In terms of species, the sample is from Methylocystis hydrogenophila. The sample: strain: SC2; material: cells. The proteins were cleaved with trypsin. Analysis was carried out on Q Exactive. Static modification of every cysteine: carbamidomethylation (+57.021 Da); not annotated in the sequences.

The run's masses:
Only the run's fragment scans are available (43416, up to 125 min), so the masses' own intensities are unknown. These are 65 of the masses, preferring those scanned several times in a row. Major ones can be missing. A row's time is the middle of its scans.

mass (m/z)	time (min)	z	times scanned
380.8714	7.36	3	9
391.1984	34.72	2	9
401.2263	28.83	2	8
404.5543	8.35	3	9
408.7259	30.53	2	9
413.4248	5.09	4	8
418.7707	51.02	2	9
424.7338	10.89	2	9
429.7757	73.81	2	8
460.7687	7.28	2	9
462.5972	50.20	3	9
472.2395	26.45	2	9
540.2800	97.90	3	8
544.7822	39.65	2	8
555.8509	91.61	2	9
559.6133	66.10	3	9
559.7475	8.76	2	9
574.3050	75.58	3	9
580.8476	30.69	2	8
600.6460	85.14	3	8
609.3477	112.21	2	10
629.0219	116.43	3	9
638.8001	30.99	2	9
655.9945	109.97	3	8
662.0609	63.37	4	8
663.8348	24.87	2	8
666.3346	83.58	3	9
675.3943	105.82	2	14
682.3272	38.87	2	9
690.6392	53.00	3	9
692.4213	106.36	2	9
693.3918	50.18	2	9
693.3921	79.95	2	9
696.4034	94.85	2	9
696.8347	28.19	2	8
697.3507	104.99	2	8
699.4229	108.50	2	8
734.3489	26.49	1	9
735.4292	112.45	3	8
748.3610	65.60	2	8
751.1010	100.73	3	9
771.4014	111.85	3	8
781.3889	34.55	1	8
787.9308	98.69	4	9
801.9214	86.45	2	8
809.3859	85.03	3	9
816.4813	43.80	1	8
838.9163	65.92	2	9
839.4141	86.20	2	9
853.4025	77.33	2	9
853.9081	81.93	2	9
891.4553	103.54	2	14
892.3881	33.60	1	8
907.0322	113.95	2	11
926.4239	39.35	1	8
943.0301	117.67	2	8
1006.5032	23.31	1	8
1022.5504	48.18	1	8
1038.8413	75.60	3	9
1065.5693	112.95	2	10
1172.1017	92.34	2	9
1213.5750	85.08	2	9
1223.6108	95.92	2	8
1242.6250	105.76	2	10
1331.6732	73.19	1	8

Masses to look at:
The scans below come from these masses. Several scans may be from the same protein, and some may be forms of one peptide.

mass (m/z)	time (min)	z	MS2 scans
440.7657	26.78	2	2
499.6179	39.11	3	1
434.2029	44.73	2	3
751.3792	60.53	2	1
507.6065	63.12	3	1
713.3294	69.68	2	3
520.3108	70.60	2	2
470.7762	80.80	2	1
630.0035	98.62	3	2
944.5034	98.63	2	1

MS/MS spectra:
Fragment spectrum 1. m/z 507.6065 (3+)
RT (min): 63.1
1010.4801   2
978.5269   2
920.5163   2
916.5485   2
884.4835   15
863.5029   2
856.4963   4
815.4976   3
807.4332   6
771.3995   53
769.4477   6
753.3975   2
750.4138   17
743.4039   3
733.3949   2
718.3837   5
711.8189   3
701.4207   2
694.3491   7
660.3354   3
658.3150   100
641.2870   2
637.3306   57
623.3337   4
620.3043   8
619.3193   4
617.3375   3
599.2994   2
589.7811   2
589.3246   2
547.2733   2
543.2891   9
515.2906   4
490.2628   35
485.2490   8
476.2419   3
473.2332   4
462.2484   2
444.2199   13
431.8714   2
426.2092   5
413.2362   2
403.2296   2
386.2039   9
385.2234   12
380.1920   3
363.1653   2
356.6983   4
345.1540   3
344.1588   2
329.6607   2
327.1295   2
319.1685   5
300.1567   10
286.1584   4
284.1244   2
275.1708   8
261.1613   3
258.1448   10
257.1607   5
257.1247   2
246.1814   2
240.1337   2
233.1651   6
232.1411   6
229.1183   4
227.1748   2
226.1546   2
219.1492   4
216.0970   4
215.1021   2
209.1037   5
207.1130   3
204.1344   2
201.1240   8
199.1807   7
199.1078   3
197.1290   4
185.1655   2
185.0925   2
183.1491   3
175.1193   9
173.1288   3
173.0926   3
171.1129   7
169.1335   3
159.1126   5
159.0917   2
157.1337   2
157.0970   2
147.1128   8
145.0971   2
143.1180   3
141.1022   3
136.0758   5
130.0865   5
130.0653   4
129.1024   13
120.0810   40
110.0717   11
Possible sequences:
  RDATVDLLFSQQK 0.99
Source protein: DsbA family protein (EHO51_09600, A0A3G8M4X5, Methylocystis rosea)
Identified fragments: 120.0810 [imm. F]; 129.1024 [y1-18]; 130.0865 [y1-17]; 145.0971 [internal AT-28]; 147.1128 [y1]; 173.0926 [internal AT]; 173.1288 [internal TV-28]; 199.1807 [internal LL-28]; 201.1240 [internal TV]; 215.1021 [internal VD]; 216.0970 [internal SQ]; 227.1748 [internal LL]; 229.1183 [internal DL]; 233.1651 [internal LF-28]; 257.1247 [internal QQ]; 257.1607 [y2-18]; 258.1448 [y2-17]; 261.1613 [internal LF]; 275.1708 [y2]; 319.1685 [y5^2+]; 329.6607 [b6^2+]; 344.1588 [internal SQQ]; 345.1540 [internal FSQ-18]; 363.1653 [internal FSQ]; 386.2039 [b7^2+]; 403.2296 [y3]; 426.2092 [b4-18]; 444.2199 [b4]; 473.2332 [y4-17]; 490.2628 [y4]; 515.2906 [a5]; 543.2891 [b5]; 619.3193 [y5-18]; 620.3043 [y5-17]; 637.3306 [y5]; 641.2870 [b6-17]; 658.3150 [b6]; 733.3949 [y6-17]; 743.4039 [a7]; 750.4138 [y6]; 771.3995 [b7]; 863.5029 [y7]; 884.4835 [b8]; 978.5269 [y8]

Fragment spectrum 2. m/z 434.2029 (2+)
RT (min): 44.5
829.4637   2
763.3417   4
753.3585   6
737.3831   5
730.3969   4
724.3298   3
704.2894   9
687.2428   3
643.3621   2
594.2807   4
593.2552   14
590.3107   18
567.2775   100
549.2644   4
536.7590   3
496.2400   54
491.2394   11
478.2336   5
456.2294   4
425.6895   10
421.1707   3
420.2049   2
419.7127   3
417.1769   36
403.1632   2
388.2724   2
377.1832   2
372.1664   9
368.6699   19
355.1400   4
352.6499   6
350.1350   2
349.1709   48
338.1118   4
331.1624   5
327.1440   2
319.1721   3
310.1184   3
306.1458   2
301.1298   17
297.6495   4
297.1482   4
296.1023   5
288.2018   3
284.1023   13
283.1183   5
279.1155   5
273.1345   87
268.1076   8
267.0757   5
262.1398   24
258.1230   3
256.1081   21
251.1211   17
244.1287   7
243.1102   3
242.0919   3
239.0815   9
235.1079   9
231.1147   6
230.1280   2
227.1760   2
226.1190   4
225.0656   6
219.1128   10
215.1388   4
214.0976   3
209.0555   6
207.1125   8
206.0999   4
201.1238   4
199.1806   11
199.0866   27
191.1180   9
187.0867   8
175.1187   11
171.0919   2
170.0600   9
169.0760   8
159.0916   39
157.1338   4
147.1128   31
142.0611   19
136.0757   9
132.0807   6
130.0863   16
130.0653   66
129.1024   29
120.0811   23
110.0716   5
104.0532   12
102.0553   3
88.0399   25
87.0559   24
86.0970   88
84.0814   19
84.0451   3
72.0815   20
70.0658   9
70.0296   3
Possible sequences:
  NWAFSDK 0.99
Source protein: DsbA family protein (EHO51_09600, A0A3G8M4X5, Methylocystis rosea)
Identified fragments: 84.0814 [imm. K-17]; 87.0559 [a1]; 88.0399 [imm. D]; 120.0811 [imm. F]; 129.1024 [y1-18]; 130.0863 [y1-17]; 147.1128 [y1]; 159.0916 [imm. W]; 191.1180 [internal AF-28]; 207.1125 [internal FS-28]; 219.1128 [internal AF]; 230.1280 [internal WA-28]; 235.1079 [internal FS]; 244.1287 [y2-18]; 258.1230 [internal WA]; 262.1398 [y2]; 273.1345 [a2]; 283.1183 [b2-18]; 284.1023 [b2-17]; 301.1298 [b2]; 306.1458 [internal AFS]; 331.1624 [y3-18]; 349.1709 [y3]; 350.1350 [internal FSD]; 355.1400 [b3-17]; 368.6699 [y6-17^2+]; 372.1664 [b3]; 377.1832 [y6^2+]; 421.1707 [internal AFSD]; 425.6895 [precursor-17^2+]; 478.2336 [y4-18]; 496.2400 [y4]; 549.2644 [y5-18]; 567.2775 [y5]; 753.3585 [y6]

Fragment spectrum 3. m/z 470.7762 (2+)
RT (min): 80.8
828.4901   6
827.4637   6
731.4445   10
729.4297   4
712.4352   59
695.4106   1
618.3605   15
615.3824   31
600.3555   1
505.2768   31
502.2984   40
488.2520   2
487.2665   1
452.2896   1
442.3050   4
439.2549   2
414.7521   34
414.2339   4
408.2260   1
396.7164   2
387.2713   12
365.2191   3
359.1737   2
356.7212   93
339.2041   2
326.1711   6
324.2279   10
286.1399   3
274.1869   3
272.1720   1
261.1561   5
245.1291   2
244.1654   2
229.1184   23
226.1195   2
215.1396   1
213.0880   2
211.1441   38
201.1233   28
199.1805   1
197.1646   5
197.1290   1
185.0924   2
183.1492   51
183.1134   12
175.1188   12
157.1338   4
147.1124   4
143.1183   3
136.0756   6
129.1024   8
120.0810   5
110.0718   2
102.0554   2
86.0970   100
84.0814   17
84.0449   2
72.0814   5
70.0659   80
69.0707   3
Possible sequences:
  LDPILVDR 0.50
  LDPLLVDR 0.50
Source protein: DNA mismatch repair protein MutL (mutL, A0A9W6GR13, Methylocystis echinoides)
Identified fragments (top candidate): 70.0659 [imm. P]; 72.0814 [imm. V]; 86.0970 [imm. L/I]; 175.1188 [y1]; 185.0924 [internal DP-28]; 201.1233 [a2]; 213.0880 [internal DP]; 229.1184 [b2]; 326.1711 [b3]; 356.7212 [y6^2+]; 414.2339 [y7^2+]; 439.2549 [b4]; 502.2984 [y4]; 615.3824 [y5]; 695.4106 [y6-17]; 712.4352 [y6]; 827.4637 [y7]
Likely interfering peptide: LPLLPFNK [z=2] - 147.1124 [y1]; 211.1441 [b2]; 261.1561 [y2]; 324.2279 [b3]; 408.2260 [y3]; 505.2768 [y4]; 618.3605 [y5]; 731.4445 [y6]

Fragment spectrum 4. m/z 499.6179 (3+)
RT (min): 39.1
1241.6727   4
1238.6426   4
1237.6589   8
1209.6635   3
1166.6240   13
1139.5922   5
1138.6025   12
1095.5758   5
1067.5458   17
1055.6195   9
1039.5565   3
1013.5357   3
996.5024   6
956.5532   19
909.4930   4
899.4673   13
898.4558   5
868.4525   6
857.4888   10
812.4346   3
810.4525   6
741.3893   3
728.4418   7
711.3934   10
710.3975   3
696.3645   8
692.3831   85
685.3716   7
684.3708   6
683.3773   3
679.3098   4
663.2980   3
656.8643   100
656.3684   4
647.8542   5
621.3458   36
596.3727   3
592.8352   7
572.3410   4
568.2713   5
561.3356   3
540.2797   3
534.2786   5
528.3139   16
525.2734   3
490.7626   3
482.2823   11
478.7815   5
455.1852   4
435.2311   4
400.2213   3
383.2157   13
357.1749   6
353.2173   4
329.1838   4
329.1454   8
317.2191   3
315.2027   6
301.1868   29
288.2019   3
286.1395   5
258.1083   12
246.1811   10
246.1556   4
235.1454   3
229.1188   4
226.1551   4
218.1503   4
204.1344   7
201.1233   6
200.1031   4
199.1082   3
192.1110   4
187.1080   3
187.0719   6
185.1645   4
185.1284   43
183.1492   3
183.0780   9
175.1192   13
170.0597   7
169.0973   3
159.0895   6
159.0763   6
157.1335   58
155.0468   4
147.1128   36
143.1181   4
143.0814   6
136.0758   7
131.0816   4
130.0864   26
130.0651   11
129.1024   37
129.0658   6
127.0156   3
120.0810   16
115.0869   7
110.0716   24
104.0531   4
Possible sequences:
  IAAGEVVERPASAVK 0.99
Source protein: DNA mismatch repair protein MutL (mutL, A0A9W6GR13, Methylocystis echinoides)
Identified fragments: 115.0869 [internal AA-28]; 129.0658 [internal AG]; 129.1024 [y1-18]; 130.0864 [y1-17]; 131.0816 [internal AS-28]; 143.0814 [internal AA]; 147.1128 [y1]; 157.1335 [a2]; 159.0763 [internal AS]; 169.0973 [internal PA]; 185.1284 [b2]; 187.0719 [internal GE]; 200.1031 [internal AAG]; 201.1233 [internal EV-28]; 229.1188 [internal EV]; 246.1811 [y2]; 258.1083 [internal AGE]; 286.1395 [internal GEV]; 317.2191 [y3]; 329.1454 [internal AAGE]; 329.1838 [internal ASAV]; 357.1749 [internal AGEV]; 478.7815 [y9^2+]; 528.3139 [y10^2+]; 572.3410 [y6]; 592.8352 [y11^2+]; 621.3458 [y12^2+]; 647.8542 [y13-18^2+]; 656.8643 [y13^2+]; 683.3773 [y14-18^2+]; 692.3831 [y14^2+]; 728.4418 [y7]; 857.4888 [y8]; 956.5532 [y9]; 1055.6195 [y10]
Likely interfering peptide: LIRDEGVDIVHAR [z=3] - 175.1192 [y1]; 246.1556 [y2]; 383.2157 [y3]; 482.2823 [y4]; 684.3708 [b6]; 710.3975 [y6]

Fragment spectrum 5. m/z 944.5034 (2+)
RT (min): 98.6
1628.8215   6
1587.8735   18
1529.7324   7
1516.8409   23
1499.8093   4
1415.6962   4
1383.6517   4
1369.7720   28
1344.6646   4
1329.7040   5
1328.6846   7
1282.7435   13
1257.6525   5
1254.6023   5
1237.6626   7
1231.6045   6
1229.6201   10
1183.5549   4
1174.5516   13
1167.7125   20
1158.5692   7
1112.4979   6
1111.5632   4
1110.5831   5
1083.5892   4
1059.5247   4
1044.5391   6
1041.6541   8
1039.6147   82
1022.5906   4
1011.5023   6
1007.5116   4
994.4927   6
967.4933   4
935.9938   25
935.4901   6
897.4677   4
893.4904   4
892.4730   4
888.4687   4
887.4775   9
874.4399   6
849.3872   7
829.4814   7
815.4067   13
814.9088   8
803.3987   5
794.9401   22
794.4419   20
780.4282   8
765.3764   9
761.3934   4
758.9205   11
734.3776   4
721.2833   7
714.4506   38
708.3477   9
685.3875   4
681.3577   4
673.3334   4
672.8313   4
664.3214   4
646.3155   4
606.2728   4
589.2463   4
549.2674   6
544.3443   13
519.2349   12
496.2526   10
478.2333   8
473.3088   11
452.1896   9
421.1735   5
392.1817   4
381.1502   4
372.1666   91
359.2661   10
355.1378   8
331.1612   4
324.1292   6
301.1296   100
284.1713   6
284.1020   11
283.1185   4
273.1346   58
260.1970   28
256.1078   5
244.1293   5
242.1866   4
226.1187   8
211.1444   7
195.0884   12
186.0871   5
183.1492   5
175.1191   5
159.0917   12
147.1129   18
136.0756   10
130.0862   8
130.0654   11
Relative to scan 2, this peptide measures about 1020.60 Da heavier. Recurring here: scan 2's b2, b3 and y1. Shifted by that mass, divided by the ion's charge: scan 2's y2 to 1282.7435 (y12 here), y3 to 1369.7720 (y13 here), y4 to 1516.8409 (y14 here), y5 to 1587.8735 (y15 here), y6^2+ to 887.4775 (y16^2+ here).
Possible sequences:
  NWAFSDKPLDGLANVLK 0.99
Source protein: DsbA family protein (EHO51_09600, A0A3G8M4X5, Methylocystis rosea)
Identified fragments: 130.0862 [y1-17]; 147.1129 [y1]; 159.0917 [imm. W]; 183.1492 [internal PL-28]; 186.0871 [internal AN]; 211.1444 [internal PL]; 242.1866 [y2-18]; 244.1293 [internal DK]; 260.1970 [y2]; 273.1346 [a2]; 283.1185 [b2-18]; 284.1020 [b2-17]; 301.1296 [b2]; 331.1612 [internal SDK]; 355.1378 [b3-17]; 359.2661 [y3]; 372.1666 [b3]; 421.1735 [internal AFSD]; 473.3088 [y4]; 478.2333 [internal FSDK]; 519.2349 [b4]; 544.3443 [y5]; 589.2463 [b5-17]; 606.2728 [b5]; 664.3214 [b12-17^2+]; 672.8313 [b12^2+]; 673.3334 [b12^2+ iso1]; 685.3875 [y13^2+]; 708.3477 [b13^2+]; 714.4506 [y7]; 758.9205 [y14^2+]; 765.3764 [b14^2+]; 794.4419 [y15^2+]; 794.9401 [y15^2+ iso1]; 814.9088 [b15^2+]; 815.4067 [b15^2+ iso1]; 829.4814 [y8]; 849.3872 [b7]; 887.4775 [y16^2+]; 935.4901 [precursor-18^2+]; 935.9938 [precursor-17^2+]; 1022.5906 [y10-17]; 1039.6147 [y10]; 1059.5247 [b9]; 1167.7125 [y11]; 1174.5516 [b10]; 1282.7435 [y12]; 1344.6646 [b12]; 1369.7720 [y13]; 1415.6962 [b13]; 1499.8093 [y14-17]; 1516.8409 [y14]; 1529.7324 [b14]; 1587.8735 [y15]; 1628.8215 [b15]

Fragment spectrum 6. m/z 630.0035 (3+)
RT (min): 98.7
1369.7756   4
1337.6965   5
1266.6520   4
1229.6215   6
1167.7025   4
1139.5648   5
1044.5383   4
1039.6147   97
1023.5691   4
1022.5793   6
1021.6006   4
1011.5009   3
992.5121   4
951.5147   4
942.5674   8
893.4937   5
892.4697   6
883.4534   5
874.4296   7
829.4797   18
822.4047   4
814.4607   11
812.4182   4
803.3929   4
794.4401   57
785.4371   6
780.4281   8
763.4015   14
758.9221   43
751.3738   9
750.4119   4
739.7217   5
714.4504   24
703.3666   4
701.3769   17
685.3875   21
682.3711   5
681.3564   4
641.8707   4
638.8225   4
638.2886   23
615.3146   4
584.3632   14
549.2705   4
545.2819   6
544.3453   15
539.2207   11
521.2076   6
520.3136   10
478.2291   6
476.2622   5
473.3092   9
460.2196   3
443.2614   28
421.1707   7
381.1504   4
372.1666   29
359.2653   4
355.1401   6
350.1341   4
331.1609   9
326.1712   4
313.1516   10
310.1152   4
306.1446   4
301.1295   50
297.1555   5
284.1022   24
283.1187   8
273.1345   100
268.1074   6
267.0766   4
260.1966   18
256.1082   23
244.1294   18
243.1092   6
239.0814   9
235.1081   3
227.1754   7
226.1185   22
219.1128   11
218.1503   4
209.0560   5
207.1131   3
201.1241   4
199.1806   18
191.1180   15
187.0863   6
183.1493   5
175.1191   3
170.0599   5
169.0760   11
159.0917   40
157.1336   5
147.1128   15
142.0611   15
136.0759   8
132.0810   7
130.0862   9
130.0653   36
Same neutral mass as scan 5, at another charge and at about the same time. Shared peaks include scan 5's y7, y8, y10, y11, y13, y13^2+, y14^2+ and y15^2+.
Possible sequences:
  NWAFSDKPLDGLANVLK 0.99
Source protein: DsbA family protein (EHO51_09600, A0A3G8M4X5, Methylocystis rosea)
Identified fragments: 130.0862 [y1-17]; 147.1128 [y1]; 159.0917 [imm. W]; 191.1180 [internal AF-28]; 207.1131 [internal FS-28]; 219.1128 [internal AF]; 235.1081 [internal FS]; 244.1294 [internal DK]; 260.1966 [y2]; 273.1345 [a2]; 283.1187 [b2-18]; 284.1022 [b2-17]; 301.1295 [b2]; 306.1446 [internal AFS]; 313.1516 [internal SDK-18]; 326.1712 [internal PLD]; 331.1609 [internal SDK]; 350.1341 [internal FSD]; 355.1401 [b3-17]; 359.2653 [y3]; 372.1666 [b3]; 421.1707 [internal AFSD]; 473.3092 [y4]; 478.2291 [internal FSDK]; 520.3136 [y10^2+]; 544.3453 [y5]; 584.3632 [y11^2+]; 641.8707 [y12^2+]; 685.3875 [y13^2+]; 714.4504 [y7]; 750.4119 [y14-17^2+]; 758.9221 [y14^2+]; 785.4371 [y15-18^2+]; 794.4401 [y15^2+]; 829.4797 [y8]; 942.5674 [y9]; 1021.6006 [y10-18]; 1022.5793 [y10-17]; 1039.6147 [y10]; 1167.7025 [y11]; 1369.7756 [y13]

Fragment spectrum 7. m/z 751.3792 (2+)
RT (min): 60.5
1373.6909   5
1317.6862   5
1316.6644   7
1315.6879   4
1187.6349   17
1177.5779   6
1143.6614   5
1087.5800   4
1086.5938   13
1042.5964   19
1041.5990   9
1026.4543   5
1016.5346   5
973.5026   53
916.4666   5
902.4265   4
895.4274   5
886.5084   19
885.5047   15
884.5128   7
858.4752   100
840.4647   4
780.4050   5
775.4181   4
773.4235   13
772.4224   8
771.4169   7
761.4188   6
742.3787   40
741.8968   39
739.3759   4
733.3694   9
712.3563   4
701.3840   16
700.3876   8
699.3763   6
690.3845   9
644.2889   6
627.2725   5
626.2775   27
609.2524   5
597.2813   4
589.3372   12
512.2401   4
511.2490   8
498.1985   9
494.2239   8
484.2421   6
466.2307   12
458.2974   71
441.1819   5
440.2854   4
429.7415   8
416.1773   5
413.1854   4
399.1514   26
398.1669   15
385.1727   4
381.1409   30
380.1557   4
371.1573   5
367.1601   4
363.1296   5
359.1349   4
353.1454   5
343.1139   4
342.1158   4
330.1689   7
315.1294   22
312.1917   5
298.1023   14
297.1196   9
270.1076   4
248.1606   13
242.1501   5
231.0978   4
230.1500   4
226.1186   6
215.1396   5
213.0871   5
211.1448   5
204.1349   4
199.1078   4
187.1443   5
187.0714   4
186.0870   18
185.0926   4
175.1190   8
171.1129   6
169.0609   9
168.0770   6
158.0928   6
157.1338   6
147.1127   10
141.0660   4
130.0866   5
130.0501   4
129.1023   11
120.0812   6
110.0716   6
Possible sequences:
  QGETIDPATMPLTK 0.99
Source protein: ATPase (F7D13_06415, A0ABX6EFZ9, Methylocystis rosea)
Identified fragments: 129.1023 [y1-18]; 130.0866 [y1-17]; 147.1127 [y1]; 158.0928 [a2]; 168.0770 [b2-18]; 169.0609 [b2-17]; 185.0926 [internal DP-28]; 186.0870 [b2]; 187.0714 [internal GE]; 187.1443 [internal TI-28]; 211.1448 [internal PL]; 213.0871 [internal DP]; 215.1396 [internal TI]; 230.1500 [y2-18]; 231.0978 [internal ET]; 248.1606 [y2]; 297.1196 [b3-18]; 298.1023 [b3-17]; 312.1917 [internal PLT]; 315.1294 [b3]; 385.1727 [internal DPAT]; 398.1669 [b4-18]; 399.1514 [b4-17]; 416.1773 [b4]; 429.7415 [y8^2+]; 440.2854 [y4-18]; 458.2974 [y4]; 511.2490 [b5-18]; 512.2401 [b5-17]; 589.3372 [y5]; 626.2775 [b6-18]; 644.2889 [b6]; 690.3845 [y6]; 742.3787 [precursor-18^2+]; 761.4188 [y7]; 840.4647 [y8-18]; 858.4752 [y8]; 973.5026 [y9]; 1026.4543 [b10-18]; 1086.5938 [y10]; 1187.6349 [y11]; 1316.6644 [y12]; 1373.6909 [y13]

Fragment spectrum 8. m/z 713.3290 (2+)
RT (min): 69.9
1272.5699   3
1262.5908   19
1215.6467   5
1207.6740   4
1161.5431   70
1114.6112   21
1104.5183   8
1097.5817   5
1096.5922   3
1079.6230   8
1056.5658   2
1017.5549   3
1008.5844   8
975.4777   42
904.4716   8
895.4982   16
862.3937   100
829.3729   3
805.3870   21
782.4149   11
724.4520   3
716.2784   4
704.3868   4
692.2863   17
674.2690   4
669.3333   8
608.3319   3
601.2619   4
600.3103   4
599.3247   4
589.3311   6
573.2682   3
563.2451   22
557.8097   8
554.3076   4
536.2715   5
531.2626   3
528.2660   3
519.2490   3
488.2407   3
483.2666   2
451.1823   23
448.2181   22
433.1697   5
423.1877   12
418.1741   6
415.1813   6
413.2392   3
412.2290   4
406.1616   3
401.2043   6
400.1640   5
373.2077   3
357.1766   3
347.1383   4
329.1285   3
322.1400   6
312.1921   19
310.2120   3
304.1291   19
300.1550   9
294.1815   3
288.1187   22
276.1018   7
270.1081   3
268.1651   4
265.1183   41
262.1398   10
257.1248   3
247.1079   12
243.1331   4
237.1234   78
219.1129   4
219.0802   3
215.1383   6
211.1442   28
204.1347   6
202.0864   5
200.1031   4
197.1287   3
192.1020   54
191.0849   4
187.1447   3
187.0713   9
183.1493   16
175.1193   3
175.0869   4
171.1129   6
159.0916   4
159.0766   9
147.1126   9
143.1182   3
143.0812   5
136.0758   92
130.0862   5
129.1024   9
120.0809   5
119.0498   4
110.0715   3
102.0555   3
Possible sequences:
  YTGEIGVEDWEK 0.99
Source protein: DsbA family protein (EHO51_09600, A0A3G8M4X5, Methylocystis rosea)
Identified fragments: 102.0555 [imm. E]; 129.1024 [y1-18]; 130.0862 [y1-17]; 136.0758 [imm. Y]; 143.1182 [internal IG-28]; 147.1126 [y1]; 159.0766 [internal TG]; 159.0916 [imm. W]; 171.1129 [internal IG]; 187.0713 [internal GE]; 215.1383 [internal EI-28]; 237.1234 [a2]; 243.1331 [internal EI]; 247.1079 [b2-18]; 265.1183 [b2]; 270.1081 [internal TGE-18]; 288.1187 [internal TGE]; 300.1550 [internal GEI]; 304.1291 [b3-18]; 322.1400 [b3]; 357.1766 [internal GEIG]; 401.2043 [internal TGEI]; 423.1877 [y7-17^2+]; 433.1697 [b4-18]; 451.1823 [b4]; 488.2407 [y8^2+]; 862.3937 [y7]; 975.4777 [y8]; 1104.5183 [y9]; 1161.5431 [y10]; 1262.5908 [y11]

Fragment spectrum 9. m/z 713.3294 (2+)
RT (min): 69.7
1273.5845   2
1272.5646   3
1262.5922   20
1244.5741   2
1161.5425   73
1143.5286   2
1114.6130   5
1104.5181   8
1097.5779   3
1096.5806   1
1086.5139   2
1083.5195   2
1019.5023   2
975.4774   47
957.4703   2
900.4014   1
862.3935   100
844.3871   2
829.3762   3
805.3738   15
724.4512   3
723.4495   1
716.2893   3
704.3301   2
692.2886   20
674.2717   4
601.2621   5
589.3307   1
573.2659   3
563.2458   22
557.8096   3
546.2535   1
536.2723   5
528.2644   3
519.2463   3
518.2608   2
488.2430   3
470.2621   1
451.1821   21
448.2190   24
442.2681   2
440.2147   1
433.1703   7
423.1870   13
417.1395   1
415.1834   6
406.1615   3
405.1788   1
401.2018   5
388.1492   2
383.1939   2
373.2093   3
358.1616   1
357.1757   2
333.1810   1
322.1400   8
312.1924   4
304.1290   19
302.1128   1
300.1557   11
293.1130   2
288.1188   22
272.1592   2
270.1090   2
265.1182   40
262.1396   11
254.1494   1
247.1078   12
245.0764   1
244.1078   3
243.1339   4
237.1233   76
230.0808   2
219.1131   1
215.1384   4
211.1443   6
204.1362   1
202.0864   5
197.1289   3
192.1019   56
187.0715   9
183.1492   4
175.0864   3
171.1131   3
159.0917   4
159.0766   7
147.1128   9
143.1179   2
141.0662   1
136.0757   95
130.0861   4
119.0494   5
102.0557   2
The same precursor as scan 8 and at about the same time. The peaks in common include scan 8's b4, y1, y7, y8, y8^2+, y9, y10 and y11.
Possible sequences:
  YTGEIGVEDWEK 0.99
Source protein: DsbA family protein (EHO51_09600, A0A3G8M4X5, Methylocystis rosea)
Identified fragments: 102.0557 [imm. E]; 130.0861 [y1-17]; 136.0757 [imm. Y]; 141.0662 [internal TG-18]; 143.1179 [internal IG-28]; 147.1128 [y1]; 159.0766 [internal TG]; 159.0917 [imm. W]; 171.1131 [internal IG]; 187.0715 [internal GE]; 215.1384 [internal EI-28]; 237.1233 [a2]; 243.1339 [internal EI]; 245.0764 [internal ED]; 247.1078 [b2-18]; 265.1182 [b2]; 270.1090 [internal TGE-18]; 288.1188 [internal TGE]; 300.1557 [internal GEI]; 302.1128 [internal DW]; 304.1290 [b3-18]; 322.1400 [b3]; 357.1757 [internal GEIG]; 401.2018 [internal TGEI]; 423.1870 [y7-17^2+]; 433.1703 [b4-18]; 451.1821 [b4]; 488.2430 [y8^2+]; 546.2535 [b5-18]; 704.3301 [precursor-18^2+]; 805.3738 [y6]; 844.3871 [y7-18]; 862.3935 [y7]; 957.4703 [y8-18]; 975.4774 [y8]; 1086.5139 [y9-18]; 1104.5181 [y9]; 1143.5286 [y10-18]; 1161.5425 [y10]; 1244.5741 [y11-18]; 1262.5922 [y11]

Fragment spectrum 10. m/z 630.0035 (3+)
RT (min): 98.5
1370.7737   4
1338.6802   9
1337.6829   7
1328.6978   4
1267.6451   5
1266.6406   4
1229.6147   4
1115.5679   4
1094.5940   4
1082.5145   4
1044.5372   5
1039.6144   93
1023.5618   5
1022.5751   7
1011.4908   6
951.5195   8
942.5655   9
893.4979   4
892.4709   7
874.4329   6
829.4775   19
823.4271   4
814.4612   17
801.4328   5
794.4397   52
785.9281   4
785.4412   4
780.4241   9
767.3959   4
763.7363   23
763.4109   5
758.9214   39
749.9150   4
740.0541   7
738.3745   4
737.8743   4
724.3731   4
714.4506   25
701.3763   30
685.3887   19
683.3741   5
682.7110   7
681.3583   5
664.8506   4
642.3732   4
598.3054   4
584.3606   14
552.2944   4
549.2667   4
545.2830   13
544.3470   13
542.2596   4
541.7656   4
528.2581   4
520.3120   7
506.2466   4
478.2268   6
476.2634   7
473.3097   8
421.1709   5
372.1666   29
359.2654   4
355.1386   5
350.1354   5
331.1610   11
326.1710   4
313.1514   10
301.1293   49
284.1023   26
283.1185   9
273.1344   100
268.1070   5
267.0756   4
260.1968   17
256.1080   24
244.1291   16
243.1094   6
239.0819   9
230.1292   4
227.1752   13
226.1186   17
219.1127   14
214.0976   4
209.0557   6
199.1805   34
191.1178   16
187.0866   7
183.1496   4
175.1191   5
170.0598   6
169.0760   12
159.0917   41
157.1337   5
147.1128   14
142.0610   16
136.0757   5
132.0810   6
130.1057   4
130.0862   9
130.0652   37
The same precursor as scan 6 and at about the same time. Recurring here: that scan's y8, y9, y10, y10^2+, y11^2+, y13^2+, y14^2+ and y15^2+.
Possible sequences:
  NWAFSDKPLDGLANVLK 0.99
Source protein: DsbA family protein (EHO51_09600, A0A3G8M4X5, Methylocystis rosea)
Identified fragments: 130.0862 [y1-17]; 147.1128 [y1]; 159.0917 [imm. W]; 191.1178 [internal AF-28]; 219.1127 [internal AF]; 244.1291 [internal DK]; 260.1968 [y2]; 273.1344 [a2]; 283.1185 [b2-18]; 284.1023 [b2-17]; 301.1293 [b2]; 313.1514 [internal SDK-18]; 326.1710 [internal PLD]; 331.1610 [internal SDK]; 350.1354 [internal FSD]; 355.1386 [b3-17]; 359.2654 [y3]; 372.1666 [b3]; 421.1709 [internal AFSD]; 473.3097 [y4]; 478.2268 [internal FSDK]; 520.3120 [y10^2+]; 544.3470 [y5]; 584.3606 [y11^2+]; 685.3887 [y13^2+]; 714.4506 [y7]; 749.9150 [y14-18^2+]; 758.9214 [y14^2+]; 785.4412 [y15-18^2+]; 785.9281 [y15-17^2+]; 794.4397 [y15^2+]; 829.4775 [y8]; 942.5655 [y9]; 1039.6144 [y10]

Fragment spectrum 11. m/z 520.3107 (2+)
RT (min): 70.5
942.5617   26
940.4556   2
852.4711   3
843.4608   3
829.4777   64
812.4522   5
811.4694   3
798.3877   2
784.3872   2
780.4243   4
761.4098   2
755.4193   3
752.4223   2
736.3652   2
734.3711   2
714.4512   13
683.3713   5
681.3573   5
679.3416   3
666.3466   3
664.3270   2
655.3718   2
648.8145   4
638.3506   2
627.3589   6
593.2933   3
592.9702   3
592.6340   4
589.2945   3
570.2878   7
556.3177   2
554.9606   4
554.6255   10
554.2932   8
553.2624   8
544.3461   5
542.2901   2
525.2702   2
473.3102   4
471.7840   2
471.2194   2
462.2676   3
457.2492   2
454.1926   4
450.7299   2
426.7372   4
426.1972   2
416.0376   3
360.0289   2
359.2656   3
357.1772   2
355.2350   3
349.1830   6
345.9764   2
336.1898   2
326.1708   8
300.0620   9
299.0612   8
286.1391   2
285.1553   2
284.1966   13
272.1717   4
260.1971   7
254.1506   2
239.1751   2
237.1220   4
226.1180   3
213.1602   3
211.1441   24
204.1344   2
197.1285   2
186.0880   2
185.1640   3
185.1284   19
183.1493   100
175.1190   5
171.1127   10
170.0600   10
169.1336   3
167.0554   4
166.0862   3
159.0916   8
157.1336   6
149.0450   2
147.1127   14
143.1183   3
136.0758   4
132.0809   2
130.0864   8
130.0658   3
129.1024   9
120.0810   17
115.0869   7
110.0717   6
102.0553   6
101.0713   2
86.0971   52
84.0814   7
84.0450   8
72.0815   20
Relative to scan 6, this peptide measures about 848.38 Da lighter. Recurring here: scan 6's y1, y2, y3, y4, y5, y7, y8 and y9.
Possible sequences:
  PLDGLANVLK 0.99
Source protein: DsbA family protein (EHO51_09600, A0A3G8M4X5, Methylocystis rosea)
Identified fragments: 72.0815 [imm. V]; 84.0814 [imm. K-17]; 86.0971 [imm. L/I]; 129.1024 [y1-18]; 130.0864 [y1-17]; 143.1183 [internal GL-28]; 147.1127 [y1]; 157.1336 [internal LA-28]; 171.1127 [internal GL]; 183.1493 [a2]; 185.1284 [internal LA]; 185.1640 [internal VL-28]; 186.0880 [internal AN]; 211.1441 [b2]; 213.1602 [internal VL]; 260.1971 [y2]; 285.1553 [internal ANV]; 286.1391 [internal LDG]; 326.1708 [b3]; 357.1772 [internal DGLA]; 359.2656 [y3]; 471.7840 [y9^2+]; 473.3102 [y4]; 544.3461 [y5]; 664.3270 [b7-17]; 681.3573 [b7]; 714.4512 [y7]; 780.4243 [b8]; 811.4694 [y8-18]; 812.4522 [y8-17]; 829.4777 [y8]; 942.5617 [y9]

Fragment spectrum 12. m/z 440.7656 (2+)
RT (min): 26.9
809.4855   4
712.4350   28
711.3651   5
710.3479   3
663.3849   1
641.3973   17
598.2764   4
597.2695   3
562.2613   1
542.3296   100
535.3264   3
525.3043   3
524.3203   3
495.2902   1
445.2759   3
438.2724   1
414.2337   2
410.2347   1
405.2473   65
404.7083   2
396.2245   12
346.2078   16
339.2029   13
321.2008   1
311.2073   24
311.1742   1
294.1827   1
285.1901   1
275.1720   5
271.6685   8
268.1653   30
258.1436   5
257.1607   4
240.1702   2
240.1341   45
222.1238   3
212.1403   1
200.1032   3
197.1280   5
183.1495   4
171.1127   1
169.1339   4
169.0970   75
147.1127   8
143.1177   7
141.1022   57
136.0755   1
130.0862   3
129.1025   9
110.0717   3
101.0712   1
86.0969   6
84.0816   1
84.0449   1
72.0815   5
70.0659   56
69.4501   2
Possible sequences:
  APAPKTPAK 0.50
  something else 0.50
Source protein: DNA topoisomerase 4 subunit B (gyrB_1, A0A9W6GSE9, Methylocystis echinoides), if the peptide is right
Identified fragments: 70.0659 [imm. P]; 84.0816 [imm. K-17]; 129.1025 [y1-18]; 130.0862 [y1-17]; 141.1022 [a2]; 147.1127 [y1]; 169.0970 [b2]; 212.1403 [a3]; 222.1238 [b3-18]; 240.1341 [b3]; 321.2008 [y6^2+]; 405.2473 [y8^2+]; 495.2902 [internal PAPKT]; 641.3973 [y6]; 663.3849 [b7]; 712.4350 [y7]; 809.4855 [y8]

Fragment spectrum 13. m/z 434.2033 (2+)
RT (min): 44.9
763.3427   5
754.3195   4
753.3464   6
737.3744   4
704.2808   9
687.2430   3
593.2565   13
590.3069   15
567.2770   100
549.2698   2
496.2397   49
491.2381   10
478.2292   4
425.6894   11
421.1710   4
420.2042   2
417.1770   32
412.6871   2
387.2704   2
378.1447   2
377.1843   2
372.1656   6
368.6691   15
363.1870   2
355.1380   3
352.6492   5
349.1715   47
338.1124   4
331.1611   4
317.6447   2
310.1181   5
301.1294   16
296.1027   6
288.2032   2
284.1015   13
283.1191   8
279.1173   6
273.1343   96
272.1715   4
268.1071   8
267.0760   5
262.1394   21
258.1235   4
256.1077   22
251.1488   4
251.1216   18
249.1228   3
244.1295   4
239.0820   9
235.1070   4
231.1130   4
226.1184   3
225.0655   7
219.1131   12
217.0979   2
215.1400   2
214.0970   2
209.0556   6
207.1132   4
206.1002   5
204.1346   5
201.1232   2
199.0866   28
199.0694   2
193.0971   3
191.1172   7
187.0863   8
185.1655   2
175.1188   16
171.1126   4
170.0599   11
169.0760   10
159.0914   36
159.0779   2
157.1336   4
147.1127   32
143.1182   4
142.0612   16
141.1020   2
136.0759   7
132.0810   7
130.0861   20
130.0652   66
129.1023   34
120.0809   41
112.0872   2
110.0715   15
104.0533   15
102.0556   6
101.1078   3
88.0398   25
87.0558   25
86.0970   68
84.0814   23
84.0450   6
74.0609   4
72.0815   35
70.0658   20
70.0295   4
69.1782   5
Same precursor as scan 2 and at about the same time. The peaks in common include that scan's b2, b3, y1, y2, y3, y4, y5 and y6^2+.
Possible sequences:
  NWAFSDK 0.99
Source protein: DsbA family protein (EHO51_09600, A0A3G8M4X5, Methylocystis rosea)
Identified fragments: 84.0814 [imm. K-17]; 87.0558 [a1]; 88.0398 [imm. D]; 101.1078 [imm. K]; 120.0809 [imm. F]; 129.1023 [y1-18]; 130.0861 [y1-17]; 147.1127 [y1]; 159.0914 [imm. W]; 191.1172 [internal AF-28]; 207.1132 [internal FS-28]; 217.0979 [internal FS-18]; 219.1131 [internal AF]; 235.1070 [internal FS]; 244.1295 [y2-18]; 258.1235 [internal WA]; 262.1394 [y2]; 273.1343 [a2]; 283.1191 [b2-18]; 284.1015 [b2-17]; 301.1294 [b2]; 331.1611 [y3-18]; 349.1715 [y3]; 355.1380 [b3-17]; 368.6691 [y6-17^2+]; 372.1656 [b3]; 377.1843 [y6^2+]; 421.1710 [internal AFSD]; 425.6894 [precursor-17^2+]; 478.2292 [y4-18]; 496.2397 [y4]; 549.2698 [y5-18]; 567.2770 [y5]

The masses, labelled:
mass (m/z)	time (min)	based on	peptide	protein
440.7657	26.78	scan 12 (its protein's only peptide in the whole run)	APAPKTPAK (uncertain)	DNA topoisomerase 4 subunit B (A0A9W6GSE9), if the peptide is right (rests on one peptide)
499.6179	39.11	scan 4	IAAGEVVERPASAVK	mutL
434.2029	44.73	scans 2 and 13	NWAFSDK	DsbA family protein (A0A3G8M4X5)
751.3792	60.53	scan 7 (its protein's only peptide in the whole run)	QGETIDPATMPLTK	ATPase (A0ABX6EFZ9) (rests on one peptide)
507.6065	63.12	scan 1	RDATVDLLFSQQK	DsbA family protein (A0A3G8M4X5)
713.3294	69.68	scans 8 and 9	YTGEIGVEDWEK	DsbA family protein (A0A3G8M4X5)
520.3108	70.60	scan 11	PLDGLANVLK	DsbA family protein (A0A3G8M4X5)
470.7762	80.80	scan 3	LDPILVDR (I or L uncertain)	mutL
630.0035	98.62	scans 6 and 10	NWAFSDKPLDGLANVLK	DsbA family protein (A0A3G8M4X5)
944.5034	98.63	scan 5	NWAFSDKPLDGLANVLK	DsbA family protein (A0A3G8M4X5)

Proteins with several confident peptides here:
- Scans 1, 2, 5, 6, 8, 9, 10, 11 and 13: 5 peptides of DsbA family protein (EHO51_09600, A0A3G8M4X5, Methylocystis rosea). These scans cover residues 120-149 and 197-208 of its 217 residues.
- Scans 3 and 4: 2 peptides of DNA mismatch repair protein MutL (mutL, A0A9W6GR13, Methylocystis echinoides). These scans cover residues 69-91 of its 660 residues.